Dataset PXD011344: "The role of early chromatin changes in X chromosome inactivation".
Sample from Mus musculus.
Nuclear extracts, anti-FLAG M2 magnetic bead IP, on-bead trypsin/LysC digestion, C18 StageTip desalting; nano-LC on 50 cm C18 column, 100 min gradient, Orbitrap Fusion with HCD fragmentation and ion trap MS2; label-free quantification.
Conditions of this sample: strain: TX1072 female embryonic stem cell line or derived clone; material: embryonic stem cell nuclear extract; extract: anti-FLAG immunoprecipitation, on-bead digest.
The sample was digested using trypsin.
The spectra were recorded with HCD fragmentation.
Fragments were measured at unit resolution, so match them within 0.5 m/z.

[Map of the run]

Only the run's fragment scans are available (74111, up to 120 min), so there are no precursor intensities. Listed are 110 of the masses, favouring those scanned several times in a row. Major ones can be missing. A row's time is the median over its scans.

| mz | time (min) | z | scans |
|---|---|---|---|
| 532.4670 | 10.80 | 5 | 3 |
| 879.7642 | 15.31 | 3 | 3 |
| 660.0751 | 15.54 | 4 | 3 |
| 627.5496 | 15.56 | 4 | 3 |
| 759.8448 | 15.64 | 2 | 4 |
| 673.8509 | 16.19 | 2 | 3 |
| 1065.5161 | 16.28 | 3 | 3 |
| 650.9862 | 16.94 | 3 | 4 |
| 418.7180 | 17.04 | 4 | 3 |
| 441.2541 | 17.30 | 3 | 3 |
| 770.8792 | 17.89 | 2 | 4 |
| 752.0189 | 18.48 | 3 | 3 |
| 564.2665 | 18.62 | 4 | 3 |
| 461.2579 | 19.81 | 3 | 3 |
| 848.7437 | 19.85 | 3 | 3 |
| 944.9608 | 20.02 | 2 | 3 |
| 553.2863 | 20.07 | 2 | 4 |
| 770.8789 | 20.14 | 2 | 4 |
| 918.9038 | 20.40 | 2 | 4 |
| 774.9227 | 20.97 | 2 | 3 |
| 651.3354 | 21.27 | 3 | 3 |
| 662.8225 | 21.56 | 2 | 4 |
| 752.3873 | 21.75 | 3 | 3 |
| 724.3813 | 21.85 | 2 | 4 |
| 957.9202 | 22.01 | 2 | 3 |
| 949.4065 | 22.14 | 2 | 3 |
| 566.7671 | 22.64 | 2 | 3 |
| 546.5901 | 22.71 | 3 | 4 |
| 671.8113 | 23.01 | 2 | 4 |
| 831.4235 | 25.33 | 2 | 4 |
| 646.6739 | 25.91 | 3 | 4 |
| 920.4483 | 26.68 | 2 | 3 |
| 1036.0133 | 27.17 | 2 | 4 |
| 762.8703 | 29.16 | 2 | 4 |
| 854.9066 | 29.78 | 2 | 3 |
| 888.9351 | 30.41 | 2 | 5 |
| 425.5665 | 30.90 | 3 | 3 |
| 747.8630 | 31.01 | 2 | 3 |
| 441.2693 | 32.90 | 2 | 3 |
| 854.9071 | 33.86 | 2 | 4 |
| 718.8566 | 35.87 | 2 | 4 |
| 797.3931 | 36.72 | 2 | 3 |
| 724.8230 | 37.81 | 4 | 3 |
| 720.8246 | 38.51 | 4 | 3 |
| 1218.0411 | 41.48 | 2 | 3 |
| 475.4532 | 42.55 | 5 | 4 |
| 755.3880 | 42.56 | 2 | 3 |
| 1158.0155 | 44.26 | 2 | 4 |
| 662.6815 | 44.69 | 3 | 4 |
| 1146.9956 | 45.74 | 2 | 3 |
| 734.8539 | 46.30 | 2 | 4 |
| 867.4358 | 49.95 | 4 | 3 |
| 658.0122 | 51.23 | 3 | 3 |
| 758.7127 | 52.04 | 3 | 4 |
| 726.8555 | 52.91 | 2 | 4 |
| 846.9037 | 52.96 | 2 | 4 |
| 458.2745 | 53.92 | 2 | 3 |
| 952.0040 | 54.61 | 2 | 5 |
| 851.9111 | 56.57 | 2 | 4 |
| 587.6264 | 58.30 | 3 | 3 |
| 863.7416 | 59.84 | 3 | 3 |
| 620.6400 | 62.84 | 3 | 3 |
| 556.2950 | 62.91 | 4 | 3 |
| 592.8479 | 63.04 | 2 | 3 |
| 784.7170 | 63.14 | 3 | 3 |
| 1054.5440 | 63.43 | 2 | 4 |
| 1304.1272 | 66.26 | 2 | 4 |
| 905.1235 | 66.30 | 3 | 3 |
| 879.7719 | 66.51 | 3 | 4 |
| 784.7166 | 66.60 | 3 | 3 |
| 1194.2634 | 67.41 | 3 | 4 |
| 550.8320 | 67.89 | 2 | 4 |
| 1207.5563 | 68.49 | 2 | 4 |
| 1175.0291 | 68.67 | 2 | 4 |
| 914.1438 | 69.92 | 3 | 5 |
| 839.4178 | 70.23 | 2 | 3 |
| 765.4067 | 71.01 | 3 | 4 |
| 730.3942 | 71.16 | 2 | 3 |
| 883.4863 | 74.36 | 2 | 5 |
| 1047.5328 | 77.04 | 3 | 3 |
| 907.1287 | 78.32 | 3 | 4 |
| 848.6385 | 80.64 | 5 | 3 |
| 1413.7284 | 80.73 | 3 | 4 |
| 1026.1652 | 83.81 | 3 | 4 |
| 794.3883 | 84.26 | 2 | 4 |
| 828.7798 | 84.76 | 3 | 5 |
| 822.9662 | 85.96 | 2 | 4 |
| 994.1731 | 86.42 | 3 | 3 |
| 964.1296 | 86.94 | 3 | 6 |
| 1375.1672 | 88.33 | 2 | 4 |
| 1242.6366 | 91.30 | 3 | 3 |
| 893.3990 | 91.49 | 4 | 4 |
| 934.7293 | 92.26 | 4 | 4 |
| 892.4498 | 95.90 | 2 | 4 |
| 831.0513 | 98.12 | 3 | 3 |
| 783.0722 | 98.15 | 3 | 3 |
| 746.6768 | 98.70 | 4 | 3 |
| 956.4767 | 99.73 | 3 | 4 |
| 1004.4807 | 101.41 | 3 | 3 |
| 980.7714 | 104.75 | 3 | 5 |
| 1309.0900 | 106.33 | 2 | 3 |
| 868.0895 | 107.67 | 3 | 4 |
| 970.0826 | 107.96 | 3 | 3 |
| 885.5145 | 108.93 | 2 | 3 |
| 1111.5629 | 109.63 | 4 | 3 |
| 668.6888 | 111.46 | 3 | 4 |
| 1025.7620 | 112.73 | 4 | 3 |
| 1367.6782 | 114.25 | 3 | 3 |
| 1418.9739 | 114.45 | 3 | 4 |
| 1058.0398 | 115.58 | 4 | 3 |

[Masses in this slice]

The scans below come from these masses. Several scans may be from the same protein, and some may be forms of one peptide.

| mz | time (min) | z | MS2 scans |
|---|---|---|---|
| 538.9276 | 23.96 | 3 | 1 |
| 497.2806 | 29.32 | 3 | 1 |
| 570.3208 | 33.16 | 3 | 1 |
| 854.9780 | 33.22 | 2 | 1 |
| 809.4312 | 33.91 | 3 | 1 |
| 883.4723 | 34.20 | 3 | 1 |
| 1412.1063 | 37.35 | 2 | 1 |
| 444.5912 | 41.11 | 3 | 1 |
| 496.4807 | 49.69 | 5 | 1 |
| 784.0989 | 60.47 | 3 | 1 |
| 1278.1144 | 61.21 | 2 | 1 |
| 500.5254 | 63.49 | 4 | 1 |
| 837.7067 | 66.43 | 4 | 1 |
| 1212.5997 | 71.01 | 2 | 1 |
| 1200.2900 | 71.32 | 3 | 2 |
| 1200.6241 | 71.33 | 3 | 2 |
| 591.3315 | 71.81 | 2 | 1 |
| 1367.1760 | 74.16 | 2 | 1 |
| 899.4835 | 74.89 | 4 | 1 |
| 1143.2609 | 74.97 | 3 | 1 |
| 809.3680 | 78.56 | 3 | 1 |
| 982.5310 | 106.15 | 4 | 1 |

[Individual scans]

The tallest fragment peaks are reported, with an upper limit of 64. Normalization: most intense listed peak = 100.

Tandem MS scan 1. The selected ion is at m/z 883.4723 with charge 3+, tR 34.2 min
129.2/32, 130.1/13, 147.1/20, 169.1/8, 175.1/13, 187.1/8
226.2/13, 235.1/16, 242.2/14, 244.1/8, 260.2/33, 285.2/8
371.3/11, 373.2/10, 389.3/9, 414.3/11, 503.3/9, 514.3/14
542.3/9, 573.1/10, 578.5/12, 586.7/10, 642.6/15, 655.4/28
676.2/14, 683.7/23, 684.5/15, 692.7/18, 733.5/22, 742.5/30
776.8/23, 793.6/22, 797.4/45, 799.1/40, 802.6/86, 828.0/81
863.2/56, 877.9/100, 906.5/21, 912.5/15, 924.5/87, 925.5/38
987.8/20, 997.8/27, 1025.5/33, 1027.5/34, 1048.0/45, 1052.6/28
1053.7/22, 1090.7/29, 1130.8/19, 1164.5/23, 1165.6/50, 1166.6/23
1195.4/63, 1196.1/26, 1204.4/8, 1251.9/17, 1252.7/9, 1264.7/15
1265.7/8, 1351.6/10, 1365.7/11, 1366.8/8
Peak assignments: 147.1 -> y1 +K, 260.2 -> y2 +I, 389.3 -> y3 +E, 924.5 -> y7, 1052.6 -> y8 +K, 1165.6 -> y9 +L, 1264.7 -> y10 +V, 1365.7 -> y11 +T, 683.7 -> y11++, 997.8 -> y16++, 285.2 -> b2 +RQ, 542.3 -> b4 +EQ, 655.4 -> b5 +L, 912.5 -> b7 +KE, 1027.5 -> b8 +D, 578.5 -> b9++ +Q, 642.6 -> b10++ +Q, 742.5 -> b12++ +TV, 799.1 -> b13++ +L, 863.2 -> b14++ +K, 1130.8 -> b18++, 1195.4 -> b19++ +E, 797.4 -> b19+++, 1251.9 -> b20++ +I, 242.2 -> y2-H2O, 906.5 -> y7-H2O, 802.6 -> y13-H2O++, 733.5 -> b12-H2O++, 129.2 -> a1 or y1-H2O, 414.3 -> y6++ or b3, 514.3 -> b8++ or a4, 925.5 -> y7 13C, 1053.7 -> y8 13C, 1166.6 -> y9 13C, 1265.7 -> y10 13C, 1366.8 -> y11 13C
Candidate peptides:
1. RQEQLKEDQQTVLKPQFYEIK - 0.99

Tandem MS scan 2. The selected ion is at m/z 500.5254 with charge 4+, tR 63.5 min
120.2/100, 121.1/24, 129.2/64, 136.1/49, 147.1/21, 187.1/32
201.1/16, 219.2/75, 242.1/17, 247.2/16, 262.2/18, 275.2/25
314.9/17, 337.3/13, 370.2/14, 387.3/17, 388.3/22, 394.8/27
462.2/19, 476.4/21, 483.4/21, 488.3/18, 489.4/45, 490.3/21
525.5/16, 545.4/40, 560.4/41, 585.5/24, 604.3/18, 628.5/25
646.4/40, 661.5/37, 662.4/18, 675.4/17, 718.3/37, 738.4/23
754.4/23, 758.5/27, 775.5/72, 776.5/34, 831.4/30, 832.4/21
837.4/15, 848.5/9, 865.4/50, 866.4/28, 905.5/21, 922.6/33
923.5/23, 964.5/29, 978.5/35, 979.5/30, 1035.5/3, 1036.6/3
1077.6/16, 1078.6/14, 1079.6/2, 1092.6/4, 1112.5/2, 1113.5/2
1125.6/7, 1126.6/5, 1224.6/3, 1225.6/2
Peak assignments: 147.1 -> y1 +K, 275.2 -> y2 +K, 388.3 -> y3 +L, 489.4 -> y4 +T, 560.4 -> y5 +A, 661.5 -> y6 +T, 775.5 -> y7 +N, 922.6 -> y8 +F, 462.2 -> y8++, 1035.5 -> y9 +I, 848.5 -> y14++, 247.2 -> b2 +VF, 964.5 -> b8, 1077.6 -> b9 +I, 1224.6 -> b10 +F, 129.2 -> y1-H2O, 758.5 -> y7-NH3, 905.5 -> y8-NH3, 219.2 -> a2, 675.4 -> a6, 120.2 -> imm F, 136.1 -> imm Y, 662.4 -> y6 13C, 776.5 -> y7 13C, 923.5 -> y8 13C, 1225.6 -> b10 13C
Candidate peptides:
1. VFGVHYFNIFNTATLKK - 0.99

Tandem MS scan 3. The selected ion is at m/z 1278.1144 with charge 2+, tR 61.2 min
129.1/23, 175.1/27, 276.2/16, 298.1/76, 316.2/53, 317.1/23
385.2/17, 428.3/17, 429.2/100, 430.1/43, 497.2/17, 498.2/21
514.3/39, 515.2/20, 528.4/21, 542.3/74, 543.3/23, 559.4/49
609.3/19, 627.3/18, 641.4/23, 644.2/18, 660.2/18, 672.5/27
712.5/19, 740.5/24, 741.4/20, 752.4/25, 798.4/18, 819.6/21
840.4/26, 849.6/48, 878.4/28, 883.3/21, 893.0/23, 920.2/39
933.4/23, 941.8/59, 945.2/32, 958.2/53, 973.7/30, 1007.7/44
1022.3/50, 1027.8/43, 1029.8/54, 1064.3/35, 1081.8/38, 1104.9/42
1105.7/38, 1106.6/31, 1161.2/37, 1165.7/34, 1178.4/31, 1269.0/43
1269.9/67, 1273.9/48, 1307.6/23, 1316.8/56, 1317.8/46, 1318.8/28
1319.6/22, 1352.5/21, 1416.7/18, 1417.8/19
Peak assignments: 175.1 -> y1 +R, 276.2 -> y2 +T, 559.4 -> y5 +PSV, 672.5 -> y6 +L, 849.6 -> y15++, 316.2 -> b3 +DTV, 429.2 -> b4 +I, 542.3 -> b5 +I, 641.4 -> b6 +V, 298.1 -> b3-H2O, 840.4 -> y15-H2O++ or b8-NH3, 1269.0 -> precursor-H2O++, 543.3 -> b5 13C
Candidate peptides:
1. DTVIIVSEPSEDEESHDLPSVTR selected as M+1 - 0.90

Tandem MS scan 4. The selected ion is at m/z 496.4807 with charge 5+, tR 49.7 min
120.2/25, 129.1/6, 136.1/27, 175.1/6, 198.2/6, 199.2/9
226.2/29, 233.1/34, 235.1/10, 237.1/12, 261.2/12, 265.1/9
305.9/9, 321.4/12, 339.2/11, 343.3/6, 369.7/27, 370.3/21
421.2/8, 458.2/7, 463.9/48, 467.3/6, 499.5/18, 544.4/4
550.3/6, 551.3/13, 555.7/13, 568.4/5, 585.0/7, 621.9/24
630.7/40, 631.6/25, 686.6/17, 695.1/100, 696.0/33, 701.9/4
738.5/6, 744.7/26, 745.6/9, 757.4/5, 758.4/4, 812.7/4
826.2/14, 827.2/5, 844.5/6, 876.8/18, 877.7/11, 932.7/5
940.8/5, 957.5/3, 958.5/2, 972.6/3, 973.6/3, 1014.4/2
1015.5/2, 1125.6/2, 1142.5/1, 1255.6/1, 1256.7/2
Peak assignments: 544.4 -> y4, 321.4 -> y5++ +P, 738.5 -> y6 +P, 369.7 -> y6++, 972.6 -> y8 +PH, 695.1 -> y11++ +PYR, 463.9 -> y11+++, 744.7 -> y12++ +V, 826.2 -> y13++ +Y, 551.3 -> y13+++, 876.8 -> y14++ +T, 940.8 -> y15++ +Q, 261.2 -> b2 +LF, 129.1 -> y1-H2O, 233.1 -> a2, 120.2 -> imm F, 136.1 -> imm Y
Candidate peptides:
1. LFPQLQTYVPYRPHPPQLRK - 0.99

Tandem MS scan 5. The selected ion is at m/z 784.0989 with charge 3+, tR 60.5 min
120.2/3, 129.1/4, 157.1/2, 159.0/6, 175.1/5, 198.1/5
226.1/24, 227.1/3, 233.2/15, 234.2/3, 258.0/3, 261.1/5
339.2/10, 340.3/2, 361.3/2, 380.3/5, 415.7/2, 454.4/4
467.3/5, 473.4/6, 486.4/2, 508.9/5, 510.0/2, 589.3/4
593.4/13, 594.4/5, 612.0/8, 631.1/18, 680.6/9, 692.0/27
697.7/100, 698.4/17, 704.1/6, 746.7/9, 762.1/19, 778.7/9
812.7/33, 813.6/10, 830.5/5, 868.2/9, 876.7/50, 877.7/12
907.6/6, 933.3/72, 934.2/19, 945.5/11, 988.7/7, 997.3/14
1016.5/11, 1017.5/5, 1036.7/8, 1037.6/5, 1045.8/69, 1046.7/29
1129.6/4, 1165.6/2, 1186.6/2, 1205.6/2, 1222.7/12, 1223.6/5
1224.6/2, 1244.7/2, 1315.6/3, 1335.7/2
Compared with scan 4, the neutral mass is about 128.09 Da lighter. Recurring here: scan 4's b2. Shifted by that mass, divided by the ion's charge: scan 4's y11++ to 631.1 (y10++ here), y12++ to 680.6 (y11++ here), y13++ to 762.1 (y12++ here), y14++ to 812.7 (y13++ here), y15++ to 876.7 (y14++ here).
Peak assignments: 175.1 -> y1 +R, 631.1 -> y10++, 680.6 -> y11++ +V, 762.1 -> y12++ +Y, 812.7 -> y13++ +T, 876.7 -> y14++ +Q, 933.3 -> y15++ +L, 997.3 -> y16++ +Q, 1045.8 -> y17++ +P, 697.7 -> y17+++, 746.7 -> y18+++ +F, 261.1 -> b2 +LF, 486.4 -> b4 +PQ, 157.1 -> y1-H2O, 593.4 -> y5-NH3, 1036.7 -> y17-H2O++, 233.2 -> a2, 120.2 -> imm F
Candidate peptides:
1. LFPQLQTYVPYRPHPPQLR - 0.99

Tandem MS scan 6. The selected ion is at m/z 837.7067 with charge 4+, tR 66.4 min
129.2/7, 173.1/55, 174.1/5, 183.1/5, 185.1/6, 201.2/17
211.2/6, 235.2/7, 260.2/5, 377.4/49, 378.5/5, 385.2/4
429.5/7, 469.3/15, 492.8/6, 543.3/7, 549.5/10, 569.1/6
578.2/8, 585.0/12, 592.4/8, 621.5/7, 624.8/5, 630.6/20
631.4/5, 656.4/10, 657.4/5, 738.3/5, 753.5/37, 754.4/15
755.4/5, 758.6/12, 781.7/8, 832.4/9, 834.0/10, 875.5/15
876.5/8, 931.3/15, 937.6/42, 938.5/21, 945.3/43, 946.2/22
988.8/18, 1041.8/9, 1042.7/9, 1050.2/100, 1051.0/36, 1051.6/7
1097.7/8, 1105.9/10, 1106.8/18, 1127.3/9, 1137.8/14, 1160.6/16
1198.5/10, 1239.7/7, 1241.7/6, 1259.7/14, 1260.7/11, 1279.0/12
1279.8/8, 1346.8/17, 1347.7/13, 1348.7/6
Peak assignments: 656.4 -> y6, 753.5 -> y7 +P, 377.4 -> y7++, 937.6 -> y9 +PS, 469.3 -> y9++, 1346.8 -> y13, 781.7 -> y15++ +SK, 945.3 -> y18++ +PTE, 988.8 -> y19++ +S, 758.6 -> y22+++ +PSL, 1279.0 -> y25++ +PSV, 201.2 -> b2 +TV, 1259.7 -> b12, 1050.2 -> b20++, 1160.6 -> y11-H2O, 183.1 -> b2-H2O, 1241.7 -> b12-H2O, 173.1 -> a2, 630.6 -> b12++ or y18+++, 657.4 -> y6 13C, 754.4 -> y7 13C, 938.5 -> y9 13C, 1260.7 -> b12 13C, 1347.7 -> y13 13C
Candidate peptides:
1. TVPLFPHPSVPSLSPTESKPALQPSPPTSPVR - 0.90

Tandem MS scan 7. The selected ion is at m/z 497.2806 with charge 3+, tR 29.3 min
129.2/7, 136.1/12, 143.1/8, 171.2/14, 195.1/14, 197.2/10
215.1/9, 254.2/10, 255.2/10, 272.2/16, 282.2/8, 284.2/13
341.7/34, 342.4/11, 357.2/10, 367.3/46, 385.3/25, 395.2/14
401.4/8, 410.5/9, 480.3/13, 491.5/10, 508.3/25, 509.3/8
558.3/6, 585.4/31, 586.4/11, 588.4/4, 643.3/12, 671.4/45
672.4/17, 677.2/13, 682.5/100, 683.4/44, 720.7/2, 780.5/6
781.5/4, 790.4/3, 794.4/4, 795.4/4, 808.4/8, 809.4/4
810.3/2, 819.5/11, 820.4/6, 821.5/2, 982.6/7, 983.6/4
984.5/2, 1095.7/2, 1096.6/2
Peak assignments: 272.2 -> y2 +PR, 385.3 -> y3 +L, 585.4 -> y5 +SL, 682.5 -> y6 +P, 341.7 -> y6++, 819.5 -> y7 +H, 410.5 -> y7++, 982.6 -> y8 +Y, 1095.7 -> y9 +I, 677.2 -> y12++ +GSI, 195.1 -> b2 +HG, 282.2 -> b3 +S, 395.2 -> b4 +I, 508.3 -> b5 +I, 671.4 -> b6 +Y, 808.4 -> b7 +H, 367.3 -> y3-H2O, 401.4 -> y7-H2O++, 790.4 -> b7-H2O, 780.5 -> a7, 254.2 -> a3 or y2-H2O, 480.3 -> y4-H2O or a5, 491.5 -> precursor-H2O+++, 136.1 -> imm Y, 509.3 -> b5 13C, 586.4 -> y5 13C, 672.4 -> b6 13C, 683.4 -> y6 13C, 809.4 -> b7 13C, 820.4 -> y7 13C, 983.6 -> y8 13C, 1096.6 -> y9 13C
Candidate peptides:
1. HGSIIYHPSLLPR - 0.99

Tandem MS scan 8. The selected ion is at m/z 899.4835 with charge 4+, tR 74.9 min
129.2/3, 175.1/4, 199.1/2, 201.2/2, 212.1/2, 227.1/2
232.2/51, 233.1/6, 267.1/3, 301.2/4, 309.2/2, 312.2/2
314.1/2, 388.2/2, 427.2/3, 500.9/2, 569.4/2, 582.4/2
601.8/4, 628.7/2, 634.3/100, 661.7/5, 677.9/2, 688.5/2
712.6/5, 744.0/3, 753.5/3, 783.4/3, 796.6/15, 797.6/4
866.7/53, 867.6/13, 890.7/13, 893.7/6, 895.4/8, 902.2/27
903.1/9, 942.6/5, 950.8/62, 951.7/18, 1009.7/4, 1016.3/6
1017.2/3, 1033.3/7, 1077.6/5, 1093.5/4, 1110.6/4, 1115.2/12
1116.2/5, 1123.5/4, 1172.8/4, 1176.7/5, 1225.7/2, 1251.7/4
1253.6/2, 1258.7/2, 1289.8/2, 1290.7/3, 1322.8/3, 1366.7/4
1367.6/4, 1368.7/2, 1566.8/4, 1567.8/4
Peak assignments: 1176.7 -> y11, 950.8 -> y18++, 634.3 -> y18+++, 1093.5 -> y21++ +NAT, 201.2 -> b2 +TV, 1322.8 -> b12, 129.2 -> y1-H2O, 301.2 -> y3-H2O, 1009.7 -> b19-H2O++, 1566.8 -> a15
Candidate peptides:
1. TVAYINVDISVFSNATLRAQGTPPVQSVIFSATK - 0.40
2. none of these - 0.60

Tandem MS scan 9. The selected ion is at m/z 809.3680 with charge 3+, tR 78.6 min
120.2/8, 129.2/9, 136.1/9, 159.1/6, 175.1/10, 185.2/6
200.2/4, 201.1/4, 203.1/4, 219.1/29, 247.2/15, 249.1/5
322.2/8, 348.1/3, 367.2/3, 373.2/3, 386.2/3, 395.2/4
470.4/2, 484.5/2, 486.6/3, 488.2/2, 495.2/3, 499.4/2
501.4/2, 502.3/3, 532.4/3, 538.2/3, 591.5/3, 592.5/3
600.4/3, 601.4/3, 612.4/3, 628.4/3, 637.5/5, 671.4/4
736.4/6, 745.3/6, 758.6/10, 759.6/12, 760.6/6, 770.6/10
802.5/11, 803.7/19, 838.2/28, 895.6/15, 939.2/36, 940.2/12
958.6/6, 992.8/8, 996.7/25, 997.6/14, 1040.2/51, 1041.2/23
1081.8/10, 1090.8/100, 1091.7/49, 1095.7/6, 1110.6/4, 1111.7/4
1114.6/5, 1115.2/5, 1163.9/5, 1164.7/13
Peak assignments: 175.1 -> y1 +R, 322.2 -> y2 +F, 736.4 -> y6, 802.5 -> y13++, 838.2 -> y14++ +A, 895.6 -> y15++ +D, 939.2 -> y16++ +S, 996.7 -> y17++ +D, 1040.2 -> y18++ +S, 1090.8 -> y19++ +T, 247.2 -> b2 +VF, 348.1 -> b3 +T, 770.6 -> y20-H2O+++, 219.1 -> a2, 1081.8 -> y19-H2O++ or y19-NH3++, 803.7 -> precursor-H2O+++, 120.2 -> imm F, 136.1 -> imm Y, 159.1 -> imm W
Candidate peptides:
1. VFTSDSDASGWAYRFPMGEFR - 0.99

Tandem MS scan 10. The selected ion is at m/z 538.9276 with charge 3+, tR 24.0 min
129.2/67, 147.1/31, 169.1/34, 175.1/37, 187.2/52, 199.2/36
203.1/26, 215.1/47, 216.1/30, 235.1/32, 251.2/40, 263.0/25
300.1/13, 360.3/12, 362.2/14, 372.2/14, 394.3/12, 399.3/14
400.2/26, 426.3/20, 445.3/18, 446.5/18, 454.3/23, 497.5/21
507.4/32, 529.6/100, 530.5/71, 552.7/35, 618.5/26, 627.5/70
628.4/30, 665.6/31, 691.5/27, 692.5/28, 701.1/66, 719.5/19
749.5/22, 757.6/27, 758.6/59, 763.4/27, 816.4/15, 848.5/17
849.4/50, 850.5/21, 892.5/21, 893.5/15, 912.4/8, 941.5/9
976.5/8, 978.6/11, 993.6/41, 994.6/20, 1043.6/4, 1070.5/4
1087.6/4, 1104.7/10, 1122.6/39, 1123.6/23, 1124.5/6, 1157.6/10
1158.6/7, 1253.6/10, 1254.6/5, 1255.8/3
Peak assignments: 147.1 -> y1 +K, 763.4 -> y7, 892.5 -> y8 +E, 993.6 -> y9 +T, 497.5 -> y9++, 1122.6 -> y10 +E, 1253.6 -> y11 +M, 627.5 -> y11++, 701.1 -> y12++ +F, 758.6 -> y13++ +D, 215.1 -> b2 +VD, 362.2 -> b3 +F, 129.2 -> y1-H2O, 618.5 -> y11-H2O++, 749.5 -> y13-H2O++, 187.2 -> a2, 893.5 -> y8 13C, 994.6 -> y9 13C, 1123.6 -> y10 13C, 1254.6 -> y11 13C
Candidate peptides:
1. VDFMETENSSSIKK - 0.99

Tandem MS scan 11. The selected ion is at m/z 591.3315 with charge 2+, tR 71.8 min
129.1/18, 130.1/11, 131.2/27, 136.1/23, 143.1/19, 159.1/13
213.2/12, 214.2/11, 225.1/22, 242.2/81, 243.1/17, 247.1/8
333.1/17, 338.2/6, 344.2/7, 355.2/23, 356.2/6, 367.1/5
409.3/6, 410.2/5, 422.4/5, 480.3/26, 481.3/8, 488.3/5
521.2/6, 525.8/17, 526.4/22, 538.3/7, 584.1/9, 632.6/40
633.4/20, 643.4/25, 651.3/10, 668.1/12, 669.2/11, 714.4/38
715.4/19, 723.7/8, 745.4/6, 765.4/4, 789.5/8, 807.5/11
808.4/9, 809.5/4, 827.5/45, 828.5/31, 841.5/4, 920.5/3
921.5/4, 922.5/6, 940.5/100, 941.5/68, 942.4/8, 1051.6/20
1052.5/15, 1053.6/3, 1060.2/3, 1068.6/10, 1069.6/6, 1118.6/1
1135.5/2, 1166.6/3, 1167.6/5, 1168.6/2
Peak assignments: 333.1 -> y3 +GEK, 480.3 -> y4 +F, 643.4 -> y5 +Y, 714.4 -> y6 +A, 827.5 -> y7 +L, 940.5 -> y8 +L, 1068.6 -> y9 +Q, 242.2 -> b2 +IQ, 355.2 -> b3 +L, 129.1 -> y1-H2O, 922.5 -> y8-H2O, 1051.6 -> y9-NH3, 225.1 -> b2-NH3, 338.2 -> b3-NH3, 521.2 -> b5-H2O, 136.1 -> imm Y, 356.2 -> b3 13C, 481.3 -> y4 13C, 715.4 -> y6 13C, 828.5 -> y7 13C, 941.5 -> y8 13C, 1052.5 -> y9-NH3 13C, 1069.6 -> y9 13C
Candidate peptides:
1. IQLLAYFGEK - 0.99

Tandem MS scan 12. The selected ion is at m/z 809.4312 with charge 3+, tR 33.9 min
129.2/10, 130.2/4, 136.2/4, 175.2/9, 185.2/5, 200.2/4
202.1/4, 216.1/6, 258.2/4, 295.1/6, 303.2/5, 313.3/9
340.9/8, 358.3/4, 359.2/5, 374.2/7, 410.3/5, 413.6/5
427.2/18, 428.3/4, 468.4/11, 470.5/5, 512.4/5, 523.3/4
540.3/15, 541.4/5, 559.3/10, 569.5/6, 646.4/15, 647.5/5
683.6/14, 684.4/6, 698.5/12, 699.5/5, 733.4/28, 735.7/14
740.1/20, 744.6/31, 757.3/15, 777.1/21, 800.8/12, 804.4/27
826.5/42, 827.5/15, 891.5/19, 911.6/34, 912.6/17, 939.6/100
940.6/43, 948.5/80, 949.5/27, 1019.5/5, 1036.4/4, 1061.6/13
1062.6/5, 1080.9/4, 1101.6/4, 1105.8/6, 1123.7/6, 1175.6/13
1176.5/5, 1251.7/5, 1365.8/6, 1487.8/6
Peak assignments: 175.2 -> y1 +R, 303.2 -> y2 +Q, 374.2 -> y3 +A, 559.3 -> y5 +GQ, 646.4 -> y6 +S, 733.4 -> y7 +S, 804.4 -> y8 +A, 891.5 -> y9 +S, 948.5 -> y10 +G, 1061.6 -> y11 +L, 1175.6 -> y12 +N, 1487.8 -> y15 +PSQ, 744.6 -> y15++, 800.8 -> y16++ +I, 185.2 -> b3++ +RVL, 468.4 -> b4 +V, 569.5 -> b5 +T, 698.5 -> b6 +E, 826.5 -> b7 +Q, 939.6 -> b8 +I, 470.5 -> b8++, 1123.7 -> b10 +PS, 1251.7 -> b11 +Q, 1365.8 -> b12 +N, 683.6 -> b12++, 740.1 -> b13++ +L, 340.9 -> b6-H2O++, 129.2 -> a1, 911.6 -> a8, 647.5 -> y6 13C, 699.5 -> b6 13C, 827.5 -> b7 13C, 940.6 -> b8 13C, 949.5 -> y10 13C, 1176.5 -> y12 13C
Candidate peptides:
1. RVLVTEQIPSQNLGSASSGQAQR - 0.99

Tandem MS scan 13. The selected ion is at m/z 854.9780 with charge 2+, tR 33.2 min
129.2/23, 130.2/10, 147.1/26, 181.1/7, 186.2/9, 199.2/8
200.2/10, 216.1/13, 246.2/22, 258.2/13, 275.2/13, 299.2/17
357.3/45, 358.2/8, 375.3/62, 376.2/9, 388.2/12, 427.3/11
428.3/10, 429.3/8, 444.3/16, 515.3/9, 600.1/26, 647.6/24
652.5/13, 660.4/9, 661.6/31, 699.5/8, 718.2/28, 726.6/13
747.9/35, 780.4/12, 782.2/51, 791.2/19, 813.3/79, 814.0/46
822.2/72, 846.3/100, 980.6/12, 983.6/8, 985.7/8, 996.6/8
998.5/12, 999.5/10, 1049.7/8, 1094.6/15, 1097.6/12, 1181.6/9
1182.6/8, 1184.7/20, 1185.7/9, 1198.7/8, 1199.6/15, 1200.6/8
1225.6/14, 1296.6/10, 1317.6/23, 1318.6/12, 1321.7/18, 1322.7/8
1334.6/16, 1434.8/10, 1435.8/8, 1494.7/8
Peak assignments: 147.1 -> y1 +K, 275.2 -> y2 +Q, 388.2 -> y3 +L, 1049.7 -> y9, 375.3 -> b3 +NLF, 660.4 -> b5 +ER, 983.6 -> b8 +PLL, 1097.6 -> b9 +N, 1184.7 -> b10 +S, 1321.7 -> b11 +H, 661.6 -> b11++, 1434.8 -> b12 +L, 718.2 -> b12++, 782.2 -> b13++ +Q, 129.2 -> y1-H2O, 258.2 -> y2-NH3, 357.3 -> b3-H2O, 200.2 -> a2, 846.3 -> precursor-H2O++, 376.2 -> b3 13C, 1185.7 -> b10 13C, 1322.7 -> b11 13C, 1435.8 -> b12 13C
Candidate peptides:
1. NLFERPLLNSHLQK - 0.99

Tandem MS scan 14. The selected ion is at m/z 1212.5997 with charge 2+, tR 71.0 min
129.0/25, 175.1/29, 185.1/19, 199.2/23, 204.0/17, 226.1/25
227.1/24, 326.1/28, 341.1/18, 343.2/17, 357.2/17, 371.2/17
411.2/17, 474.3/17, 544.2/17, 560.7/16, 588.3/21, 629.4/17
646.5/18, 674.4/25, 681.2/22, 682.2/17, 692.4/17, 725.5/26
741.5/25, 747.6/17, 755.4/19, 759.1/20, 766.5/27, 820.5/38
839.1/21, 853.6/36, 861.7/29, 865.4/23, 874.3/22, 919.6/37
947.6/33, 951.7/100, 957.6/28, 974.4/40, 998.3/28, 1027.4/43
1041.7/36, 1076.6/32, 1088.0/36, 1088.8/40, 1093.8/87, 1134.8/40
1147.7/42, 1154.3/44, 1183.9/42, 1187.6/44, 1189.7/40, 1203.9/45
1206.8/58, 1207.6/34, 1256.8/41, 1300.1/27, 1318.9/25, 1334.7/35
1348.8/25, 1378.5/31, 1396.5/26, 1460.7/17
Peak assignments: 175.1 -> y1 +R, 474.3 -> y3 +WI, 588.3 -> y4 +N, 725.5 -> y5 +H, 1206.8 -> y10, 1334.7 -> y11 +Q, 674.4 -> b6, 974.4 -> b8 +NW, 820.5 -> y6-H2O, 341.1 -> b3-H2O, 544.2 -> b5-NH3, 957.6 -> b8-NH3
Candidate peptides:
1. KETAMINWDQPAEAIHNWIR selected as M+1 - 0.90

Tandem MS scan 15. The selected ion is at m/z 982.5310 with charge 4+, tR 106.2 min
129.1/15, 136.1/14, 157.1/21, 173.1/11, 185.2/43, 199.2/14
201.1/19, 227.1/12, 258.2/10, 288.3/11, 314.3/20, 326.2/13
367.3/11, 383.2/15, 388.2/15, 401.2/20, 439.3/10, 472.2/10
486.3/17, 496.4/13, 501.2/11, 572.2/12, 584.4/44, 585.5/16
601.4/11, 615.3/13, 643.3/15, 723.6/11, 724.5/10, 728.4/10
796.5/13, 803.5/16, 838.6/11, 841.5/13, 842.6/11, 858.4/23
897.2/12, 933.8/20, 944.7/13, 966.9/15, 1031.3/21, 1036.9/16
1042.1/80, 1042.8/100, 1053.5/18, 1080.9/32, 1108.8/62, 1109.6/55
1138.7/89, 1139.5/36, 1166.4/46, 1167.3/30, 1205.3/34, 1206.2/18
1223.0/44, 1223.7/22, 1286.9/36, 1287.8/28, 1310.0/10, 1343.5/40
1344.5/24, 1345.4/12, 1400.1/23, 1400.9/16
Peak assignments: 388.2 -> y3 +LQK, 584.4 -> y5 +PV, 796.5 -> y7 +VI, 1053.5 -> y10 +GAE, 1108.8 -> y20++, 1166.4 -> y21++ +D, 1223.0 -> y22++ +I, 1286.9 -> y23++ +Q, 1343.5 -> y24++ +L, 1400.1 -> y25++ +L, 966.9 -> y26+++ +V, 1042.1 -> y28+++ +PE, 1138.7 -> y31+++ +SSD, 1205.3 -> y33+++ +SL, 185.2 -> b2 +LA, 314.3 -> b3 +E, 401.2 -> b4 +S, 601.4 -> b6 +LS, 803.5 -> b8 +SD, 129.1 -> y1-H2O, 258.2 -> y2-NH3, 383.2 -> b4-H2O, 496.4 -> b5-H2O, 1223.7 -> b12-H2O, 157.1 -> a2, 486.3 -> a5, 858.4 -> y23+++ or y15++, 933.8 -> y25+++ or b18++, 136.1 -> imm Y, 585.5 -> y5 13C
Candidate peptides:
1. LAESLSSDPEVLLQIDGVTEDKLEKYGAEVIPVLQK selected as M+1 - 0.98

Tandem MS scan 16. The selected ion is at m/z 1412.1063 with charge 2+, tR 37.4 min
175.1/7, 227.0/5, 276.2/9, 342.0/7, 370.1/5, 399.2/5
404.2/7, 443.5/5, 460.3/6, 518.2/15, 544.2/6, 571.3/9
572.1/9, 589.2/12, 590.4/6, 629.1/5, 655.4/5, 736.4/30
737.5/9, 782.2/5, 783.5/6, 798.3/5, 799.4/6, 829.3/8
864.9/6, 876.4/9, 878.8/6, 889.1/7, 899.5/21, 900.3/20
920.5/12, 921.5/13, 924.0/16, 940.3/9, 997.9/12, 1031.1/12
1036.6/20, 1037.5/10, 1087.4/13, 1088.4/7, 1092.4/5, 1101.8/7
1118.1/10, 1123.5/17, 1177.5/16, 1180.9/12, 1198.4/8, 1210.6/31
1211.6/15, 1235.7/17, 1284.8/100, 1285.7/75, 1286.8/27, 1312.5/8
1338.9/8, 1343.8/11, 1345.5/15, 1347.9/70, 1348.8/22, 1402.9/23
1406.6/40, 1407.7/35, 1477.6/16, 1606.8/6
Peak assignments: 175.1 -> y1 +R, 276.2 -> y2 +T, 404.2 -> y3 +Q, 518.2 -> y4 +N, 589.2 -> y5 +A, 736.4 -> y6 +F, 899.5 -> y7 +Y, 1036.6 -> y8 +H, 1123.5 -> y9 +S, 1210.6 -> y10 +S, 1406.6 -> y12 +PV, 1477.6 -> y13 +A, 1606.8 -> y14 +E, 1347.9 -> y23++, 829.3 -> b8, 1087.4 -> b10 +EE, 1345.5 -> b12 +EE, 924.0 -> y16-H2O++, 940.3 -> b9-H2O, 1198.4 -> b11-H2O, 571.3 -> b6 or y5-H2O, 1402.9 -> precursor-H2O++, 590.4 -> y5 13C, 737.5 -> y6 13C, 1037.5 -> y8 13C, 1088.4 -> b10 13C, 1211.6 -> y10 13C, 1407.7 -> y12 13C
Candidate peptides:
1. GAPEDTEEEEEEAPVSSHYFANQTR selected as M+1 - 0.99

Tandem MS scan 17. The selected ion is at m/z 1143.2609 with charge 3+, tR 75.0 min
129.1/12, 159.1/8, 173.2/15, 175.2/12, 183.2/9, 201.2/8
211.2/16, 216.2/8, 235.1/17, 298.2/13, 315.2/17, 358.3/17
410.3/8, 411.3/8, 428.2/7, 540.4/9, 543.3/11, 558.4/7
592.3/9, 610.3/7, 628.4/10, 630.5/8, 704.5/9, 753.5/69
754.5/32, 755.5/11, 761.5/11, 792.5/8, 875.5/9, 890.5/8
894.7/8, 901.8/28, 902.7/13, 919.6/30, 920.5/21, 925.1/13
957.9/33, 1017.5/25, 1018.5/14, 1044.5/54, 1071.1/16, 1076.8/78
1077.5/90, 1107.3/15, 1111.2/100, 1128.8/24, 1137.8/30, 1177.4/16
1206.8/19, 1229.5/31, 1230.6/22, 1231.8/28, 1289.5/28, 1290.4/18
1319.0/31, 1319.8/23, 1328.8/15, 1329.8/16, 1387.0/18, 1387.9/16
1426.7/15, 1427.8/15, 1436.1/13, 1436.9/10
Compared with scan 6, the neutral mass is about 79.96 Da heavier. Shared peaks include scan 6's b2 and y7. Shifted by that mass, divided by the ion's charge: that scan's y9 to 1017.5, y13 to 1426.7, y25++ to 1319.0.
Peak assignments: 175.2 -> y1 +R, 753.5 -> y7, 1017.5 -> y9 +PS(ph), 1329.8 -> y12 +ALQ, 1426.7 -> y13 +P, 1128.8 -> y21++, 1177.4 -> y22++ +P, 1319.0 -> y25++ +PSV, 1436.1 -> y27++ +PH, 957.9 -> y27+++, 1044.5 -> y29+++ +LF, 201.2 -> b2 +TV, 298.2 -> b3 +P, 411.3 -> b4 +L, 558.4 -> b5 +F, 792.5 -> b7 +PH, 919.6 -> y9-H3PO4, 1328.8 -> y13-H3PO4, 183.2 -> b2-H2O, 540.4 -> b5-H2O, 1289.5 -> b25-H3PO4++, 173.2 -> a2, 1076.8 -> y30+++ or b21-H2O++, 1231.8 -> y12-H3PO4 or a12, 1387.0 -> b26++ or y27-H3PO4++, 754.5 -> y7 13C, 1018.5 -> y9 13C
Candidate peptides:
1. TVPLFPHPSVPSLSPTESKPALQPS(ph)PPTSPVR - 0.90
2. TVPLFPHPSVPSLSPTESKPALQPSPPTS(ph)PVR - 0.05
The site of the modification is ambiguous.

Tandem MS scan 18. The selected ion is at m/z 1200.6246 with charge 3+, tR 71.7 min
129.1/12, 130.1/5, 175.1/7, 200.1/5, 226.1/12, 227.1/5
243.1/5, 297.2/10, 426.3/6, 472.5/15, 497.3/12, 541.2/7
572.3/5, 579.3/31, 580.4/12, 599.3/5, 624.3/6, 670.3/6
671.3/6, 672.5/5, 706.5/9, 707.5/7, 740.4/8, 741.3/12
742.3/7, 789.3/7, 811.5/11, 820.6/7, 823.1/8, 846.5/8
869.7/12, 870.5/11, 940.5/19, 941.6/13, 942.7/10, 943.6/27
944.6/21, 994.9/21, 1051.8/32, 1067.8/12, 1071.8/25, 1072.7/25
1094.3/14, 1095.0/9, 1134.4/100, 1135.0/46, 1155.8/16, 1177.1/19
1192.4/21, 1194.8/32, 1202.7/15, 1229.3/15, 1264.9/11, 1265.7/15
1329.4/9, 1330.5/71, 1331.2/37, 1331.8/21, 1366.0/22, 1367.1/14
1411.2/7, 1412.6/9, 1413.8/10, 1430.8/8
Peak assignments: 175.1 -> y1 +R, 579.3 -> y5, 846.5 -> y8 +PAV, 943.6 -> y9 +P, 472.5 -> y9++, 1072.7 -> y10 +Q(deam), 1413.8 -> y13 +PED, 1155.8 -> y21++, 823.1 -> y22+++ +R, 1330.5 -> y24++ +PP, 1430.8 -> y26++ +EA, 1177.1 -> y32+++, 200.1 -> b2 +AK, 297.2 -> b3 +P, 740.4 -> b7, 940.5 -> b9 +EA, 1094.3 -> b20++, 1264.9 -> b23++ +PED, 1329.4 -> b24++ +Q(deam), 1194.8 -> precursor-H2O+++, 580.4 -> y5 13C, 941.6 -> b9 13C
Candidate peptides:
1. AKPQAEDEAPPRPPLPELYSPEDQ(deam)PPAVPPLPR - 0.40
2. AKPQAEDEAPPRPPLPELYSPEDQPPAVPPLPR selected as M+1 - 0.35
3. AKPQ(deam)AEDEAPPRPPLPELYSPEDQPPAVPPLPR - 0.10
4. none of these - 0.15

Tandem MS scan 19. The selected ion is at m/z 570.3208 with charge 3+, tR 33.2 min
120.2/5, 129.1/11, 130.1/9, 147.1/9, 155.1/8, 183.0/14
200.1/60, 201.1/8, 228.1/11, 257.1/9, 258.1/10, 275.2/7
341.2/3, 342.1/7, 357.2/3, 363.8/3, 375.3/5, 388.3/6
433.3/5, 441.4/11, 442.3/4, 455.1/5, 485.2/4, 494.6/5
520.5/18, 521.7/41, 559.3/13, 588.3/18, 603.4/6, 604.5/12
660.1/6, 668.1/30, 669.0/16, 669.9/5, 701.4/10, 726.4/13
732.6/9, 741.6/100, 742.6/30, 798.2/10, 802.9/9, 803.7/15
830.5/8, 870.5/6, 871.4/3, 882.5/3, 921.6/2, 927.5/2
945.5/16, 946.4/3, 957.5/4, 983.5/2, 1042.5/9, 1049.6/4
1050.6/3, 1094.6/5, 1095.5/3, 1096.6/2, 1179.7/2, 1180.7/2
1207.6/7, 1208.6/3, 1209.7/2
The same neutral mass as scan 13, at another charge and at about the same time. Recurring here: scan 13's b3, b8, y1, y2, y3 and y9.
Peak assignments: 147.1 -> y1 +K, 275.2 -> y2 +Q, 388.3 -> y3 +L, 726.4 -> y6 +NSH, 363.8 -> y6++, 1049.6 -> y9 +PLL, 603.4 -> y10++ +R, 668.1 -> y11++ +E, 741.6 -> y12++ +F, 798.2 -> y13++ +L, 228.1 -> b2 +NL, 375.3 -> b3 +F, 870.5 -> b7, 983.5 -> b8 +L, 441.4 -> b11+++ +NSH, 521.7 -> b13+++ +LQ, 129.1 -> y1-H2O, 257.1 -> y2-H2O, 258.1 -> y2-NH3, 732.6 -> y12-H2O++, 357.2 -> b3-H2O, 200.1 -> a2, 120.2 -> imm F, 871.4 -> b7 13C, 1050.6 -> y9 13C
Candidate peptides:
1. NLFERPLLNSHLQK - 0.99

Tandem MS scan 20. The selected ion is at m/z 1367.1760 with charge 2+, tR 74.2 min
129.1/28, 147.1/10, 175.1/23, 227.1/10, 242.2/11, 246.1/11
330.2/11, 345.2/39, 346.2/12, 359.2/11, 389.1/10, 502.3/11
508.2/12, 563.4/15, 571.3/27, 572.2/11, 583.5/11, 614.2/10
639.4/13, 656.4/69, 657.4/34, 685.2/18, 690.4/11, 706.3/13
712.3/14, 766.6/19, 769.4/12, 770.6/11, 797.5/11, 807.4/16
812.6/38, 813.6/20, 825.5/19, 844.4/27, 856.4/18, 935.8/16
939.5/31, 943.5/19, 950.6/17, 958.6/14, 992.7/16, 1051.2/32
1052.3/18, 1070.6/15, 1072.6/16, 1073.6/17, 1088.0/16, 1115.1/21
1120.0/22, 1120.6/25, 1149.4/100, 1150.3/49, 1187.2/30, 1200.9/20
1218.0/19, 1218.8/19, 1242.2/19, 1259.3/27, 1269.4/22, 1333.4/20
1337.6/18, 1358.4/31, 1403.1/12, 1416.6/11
Peak assignments: 175.1 -> y1 +R, 246.1 -> y2 +A, 656.4 -> y6, 769.4 -> y7 +I, 856.4 -> y8 +S, 943.5 -> y9 +S, 1072.6 -> y10 +E, 1416.6 -> y14, 1259.3 -> y24++, 508.2 -> b4, 712.3 -> b6 +GF, 825.5 -> b7 +L, 939.5 -> b9 +GG, 639.4 -> y6-NH3, 807.4 -> b7-H2O, 797.5 -> a7, 345.2 -> y3 or b3, 1358.4 -> precursor-H2O++, 657.4 -> y6 13C
Candidate peptides:
1. TDKYGFLGGSQYSGSLESSIPVDVAR - 0.99

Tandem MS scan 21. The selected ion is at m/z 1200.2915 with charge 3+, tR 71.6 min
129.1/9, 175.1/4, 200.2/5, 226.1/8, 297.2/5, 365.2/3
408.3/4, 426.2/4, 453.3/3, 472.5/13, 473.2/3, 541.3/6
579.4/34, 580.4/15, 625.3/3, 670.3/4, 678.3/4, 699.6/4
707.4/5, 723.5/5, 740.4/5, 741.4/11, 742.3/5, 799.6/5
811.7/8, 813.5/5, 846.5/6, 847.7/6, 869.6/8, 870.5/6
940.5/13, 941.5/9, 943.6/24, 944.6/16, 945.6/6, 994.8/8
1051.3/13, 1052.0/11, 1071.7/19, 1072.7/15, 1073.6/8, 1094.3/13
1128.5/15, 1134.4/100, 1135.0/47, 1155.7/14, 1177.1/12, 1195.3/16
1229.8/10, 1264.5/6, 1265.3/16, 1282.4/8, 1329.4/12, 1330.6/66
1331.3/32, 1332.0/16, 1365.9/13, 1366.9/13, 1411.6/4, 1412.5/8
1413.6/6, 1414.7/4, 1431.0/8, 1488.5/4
Peak assignments: 175.1 -> y1 +R, 579.4 -> y5, 678.3 -> y6 +V, 846.5 -> y8 +PA, 943.6 -> y9 +P, 472.5 -> y9++, 1071.7 -> y10 +Q, 1330.6 -> y24++, 1365.9 -> y25++ +A, 200.2 -> b2 +AK, 297.2 -> b3 +P, 625.3 -> b6 +QAE, 740.4 -> b7 +D, 940.5 -> b9 +EA, 1094.3 -> b20++, 408.3 -> b4-NH3, 1134.4 -> y31+++ or b21-NH3++, 580.4 -> y5 13C, 941.5 -> b9 13C, 944.6 -> y9 13C, 1072.7 -> y10 13C
Candidate peptides:
1. AKPQAEDEAPPRPPLPELYSPEDQPPAVPPLPR - 0.99

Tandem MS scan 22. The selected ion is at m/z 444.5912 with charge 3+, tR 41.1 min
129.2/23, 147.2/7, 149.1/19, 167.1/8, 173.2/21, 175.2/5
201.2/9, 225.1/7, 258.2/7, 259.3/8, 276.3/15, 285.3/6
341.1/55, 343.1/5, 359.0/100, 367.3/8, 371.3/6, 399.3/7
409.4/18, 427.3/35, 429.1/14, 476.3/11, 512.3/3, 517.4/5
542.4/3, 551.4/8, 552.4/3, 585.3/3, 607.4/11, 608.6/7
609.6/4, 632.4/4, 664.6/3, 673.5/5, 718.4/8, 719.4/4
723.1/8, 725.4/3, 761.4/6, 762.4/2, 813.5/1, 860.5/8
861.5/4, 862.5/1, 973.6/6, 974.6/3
Peak assignments: 147.2 -> y1 +K, 276.3 -> y2 +E, 476.3 -> y4 +SL, 607.4 -> y5 +M, 725.4 -> b6, 429.1 -> b7++ +M, 129.2 -> y1-H2O, 258.2 -> y2-H2O, 718.4 -> y6-NH3, 719.4 -> y6-NH3 13C
Candidate peptides:
1. IKELLQMSLEK - 0.85
2. none of these - 0.15

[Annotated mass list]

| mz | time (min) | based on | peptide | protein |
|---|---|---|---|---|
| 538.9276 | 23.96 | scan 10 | VDFMETENSSSIKK | Blm |
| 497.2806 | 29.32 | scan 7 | HGSIIYHPSLLPR | Aldh1l1 (or a close relative) |
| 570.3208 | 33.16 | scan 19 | NLFERPLLNSHLQK | Blm |
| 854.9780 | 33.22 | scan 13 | NLFERPLLNSHLQK | Blm |
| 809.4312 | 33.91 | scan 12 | RVLVTEQIPSQNLGSASSGQAQR | Aurka |
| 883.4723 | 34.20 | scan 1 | RQEQLKEDQQTVLKPQFYEIK | Nol10 |
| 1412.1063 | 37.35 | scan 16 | GAPEDTEEEEEEAPVSSHYFANQTR selected as M+1 | Blm |
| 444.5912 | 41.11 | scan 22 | IKELLQMSLEK | Cwc25 |
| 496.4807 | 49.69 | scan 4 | LFPQLQTYVPYRPHPPQLRK | Plekha7 |
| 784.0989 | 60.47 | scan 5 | LFPQLQTYVPYRPHPPQLR | Plekha7 |
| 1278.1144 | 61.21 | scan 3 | DTVIIVSEPSEDEESHDLPSVTR selected as M+1 | Smarcad1 |
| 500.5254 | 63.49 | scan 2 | VFGVHYFNIFNTATLKK | Blm |
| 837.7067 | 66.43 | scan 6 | TVPLFPHPSVPSLSPTESKPALQPSPPTSPVR | Plekha7 |
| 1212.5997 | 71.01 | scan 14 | KETAMINWDQPAEAIHNWIR selected as M+1 | Aldh1l1 |
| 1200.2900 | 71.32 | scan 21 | AKPQAEDEAPPRPPLPELYSPEDQPPAVPPLPR | Plekha7 |
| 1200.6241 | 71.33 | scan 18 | AKPQAEDEAPPRPPLPELYSPEDQ(deam)PPAVPPLPR (modification uncertain) | Plekha7 |
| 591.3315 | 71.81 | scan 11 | IQLLAYFGEK | Blm |
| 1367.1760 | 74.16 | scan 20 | TDKYGFLGGSQYSGSLESSIPVDVAR | Tbc1d10b |
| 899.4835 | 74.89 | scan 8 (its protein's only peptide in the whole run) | TVAYINVDISVFSNATLRAQGTPPVQSVIFSATK (only a guess) | Naaladl1, if the peptide is right (rests on one peptide) |
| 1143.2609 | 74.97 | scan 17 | TVPLFPHPSVPSLSPTESKPALQPS(ph)PPTSPVR (site uncertain) | Plekha7 |
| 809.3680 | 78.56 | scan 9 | VFTSDSDASGWAYRFPMGEFR | Zc3h7b |
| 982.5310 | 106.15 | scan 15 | LAESLSSDPEVLLQIDGVTEDKLEKYGAEVIPVLQK selected as M+1 | Blm |

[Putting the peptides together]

- Scans 2, 10, 11, 13, 15, 16 and 19: 6 peptides of RecQ-like DNA helicase BLM (Blm, O88700). These scans cover residues 490-503, 1047-1056, 1192-1205, 1237-1289 and 1306-1330 of its 1416 residues.
- Scans 4, 5, 6, 17, 18 and 21: 4 peptides of Pleckstrin homology domain-containing family A member 7 (Plekha7, Q3UIL6). These scans cover residues 840-871, 878-897 and 908-940 of its 1118 residues.
- Scans 7 and 14: 2 peptides of Cytosolic 10-formyltetrahydrofolate dehydrogenase (Aldh1l1, Q8R0Y6). These scans cover residues 100-112 and 206-225 of its 902 residues. 1 of the peptides could also come from a close relative.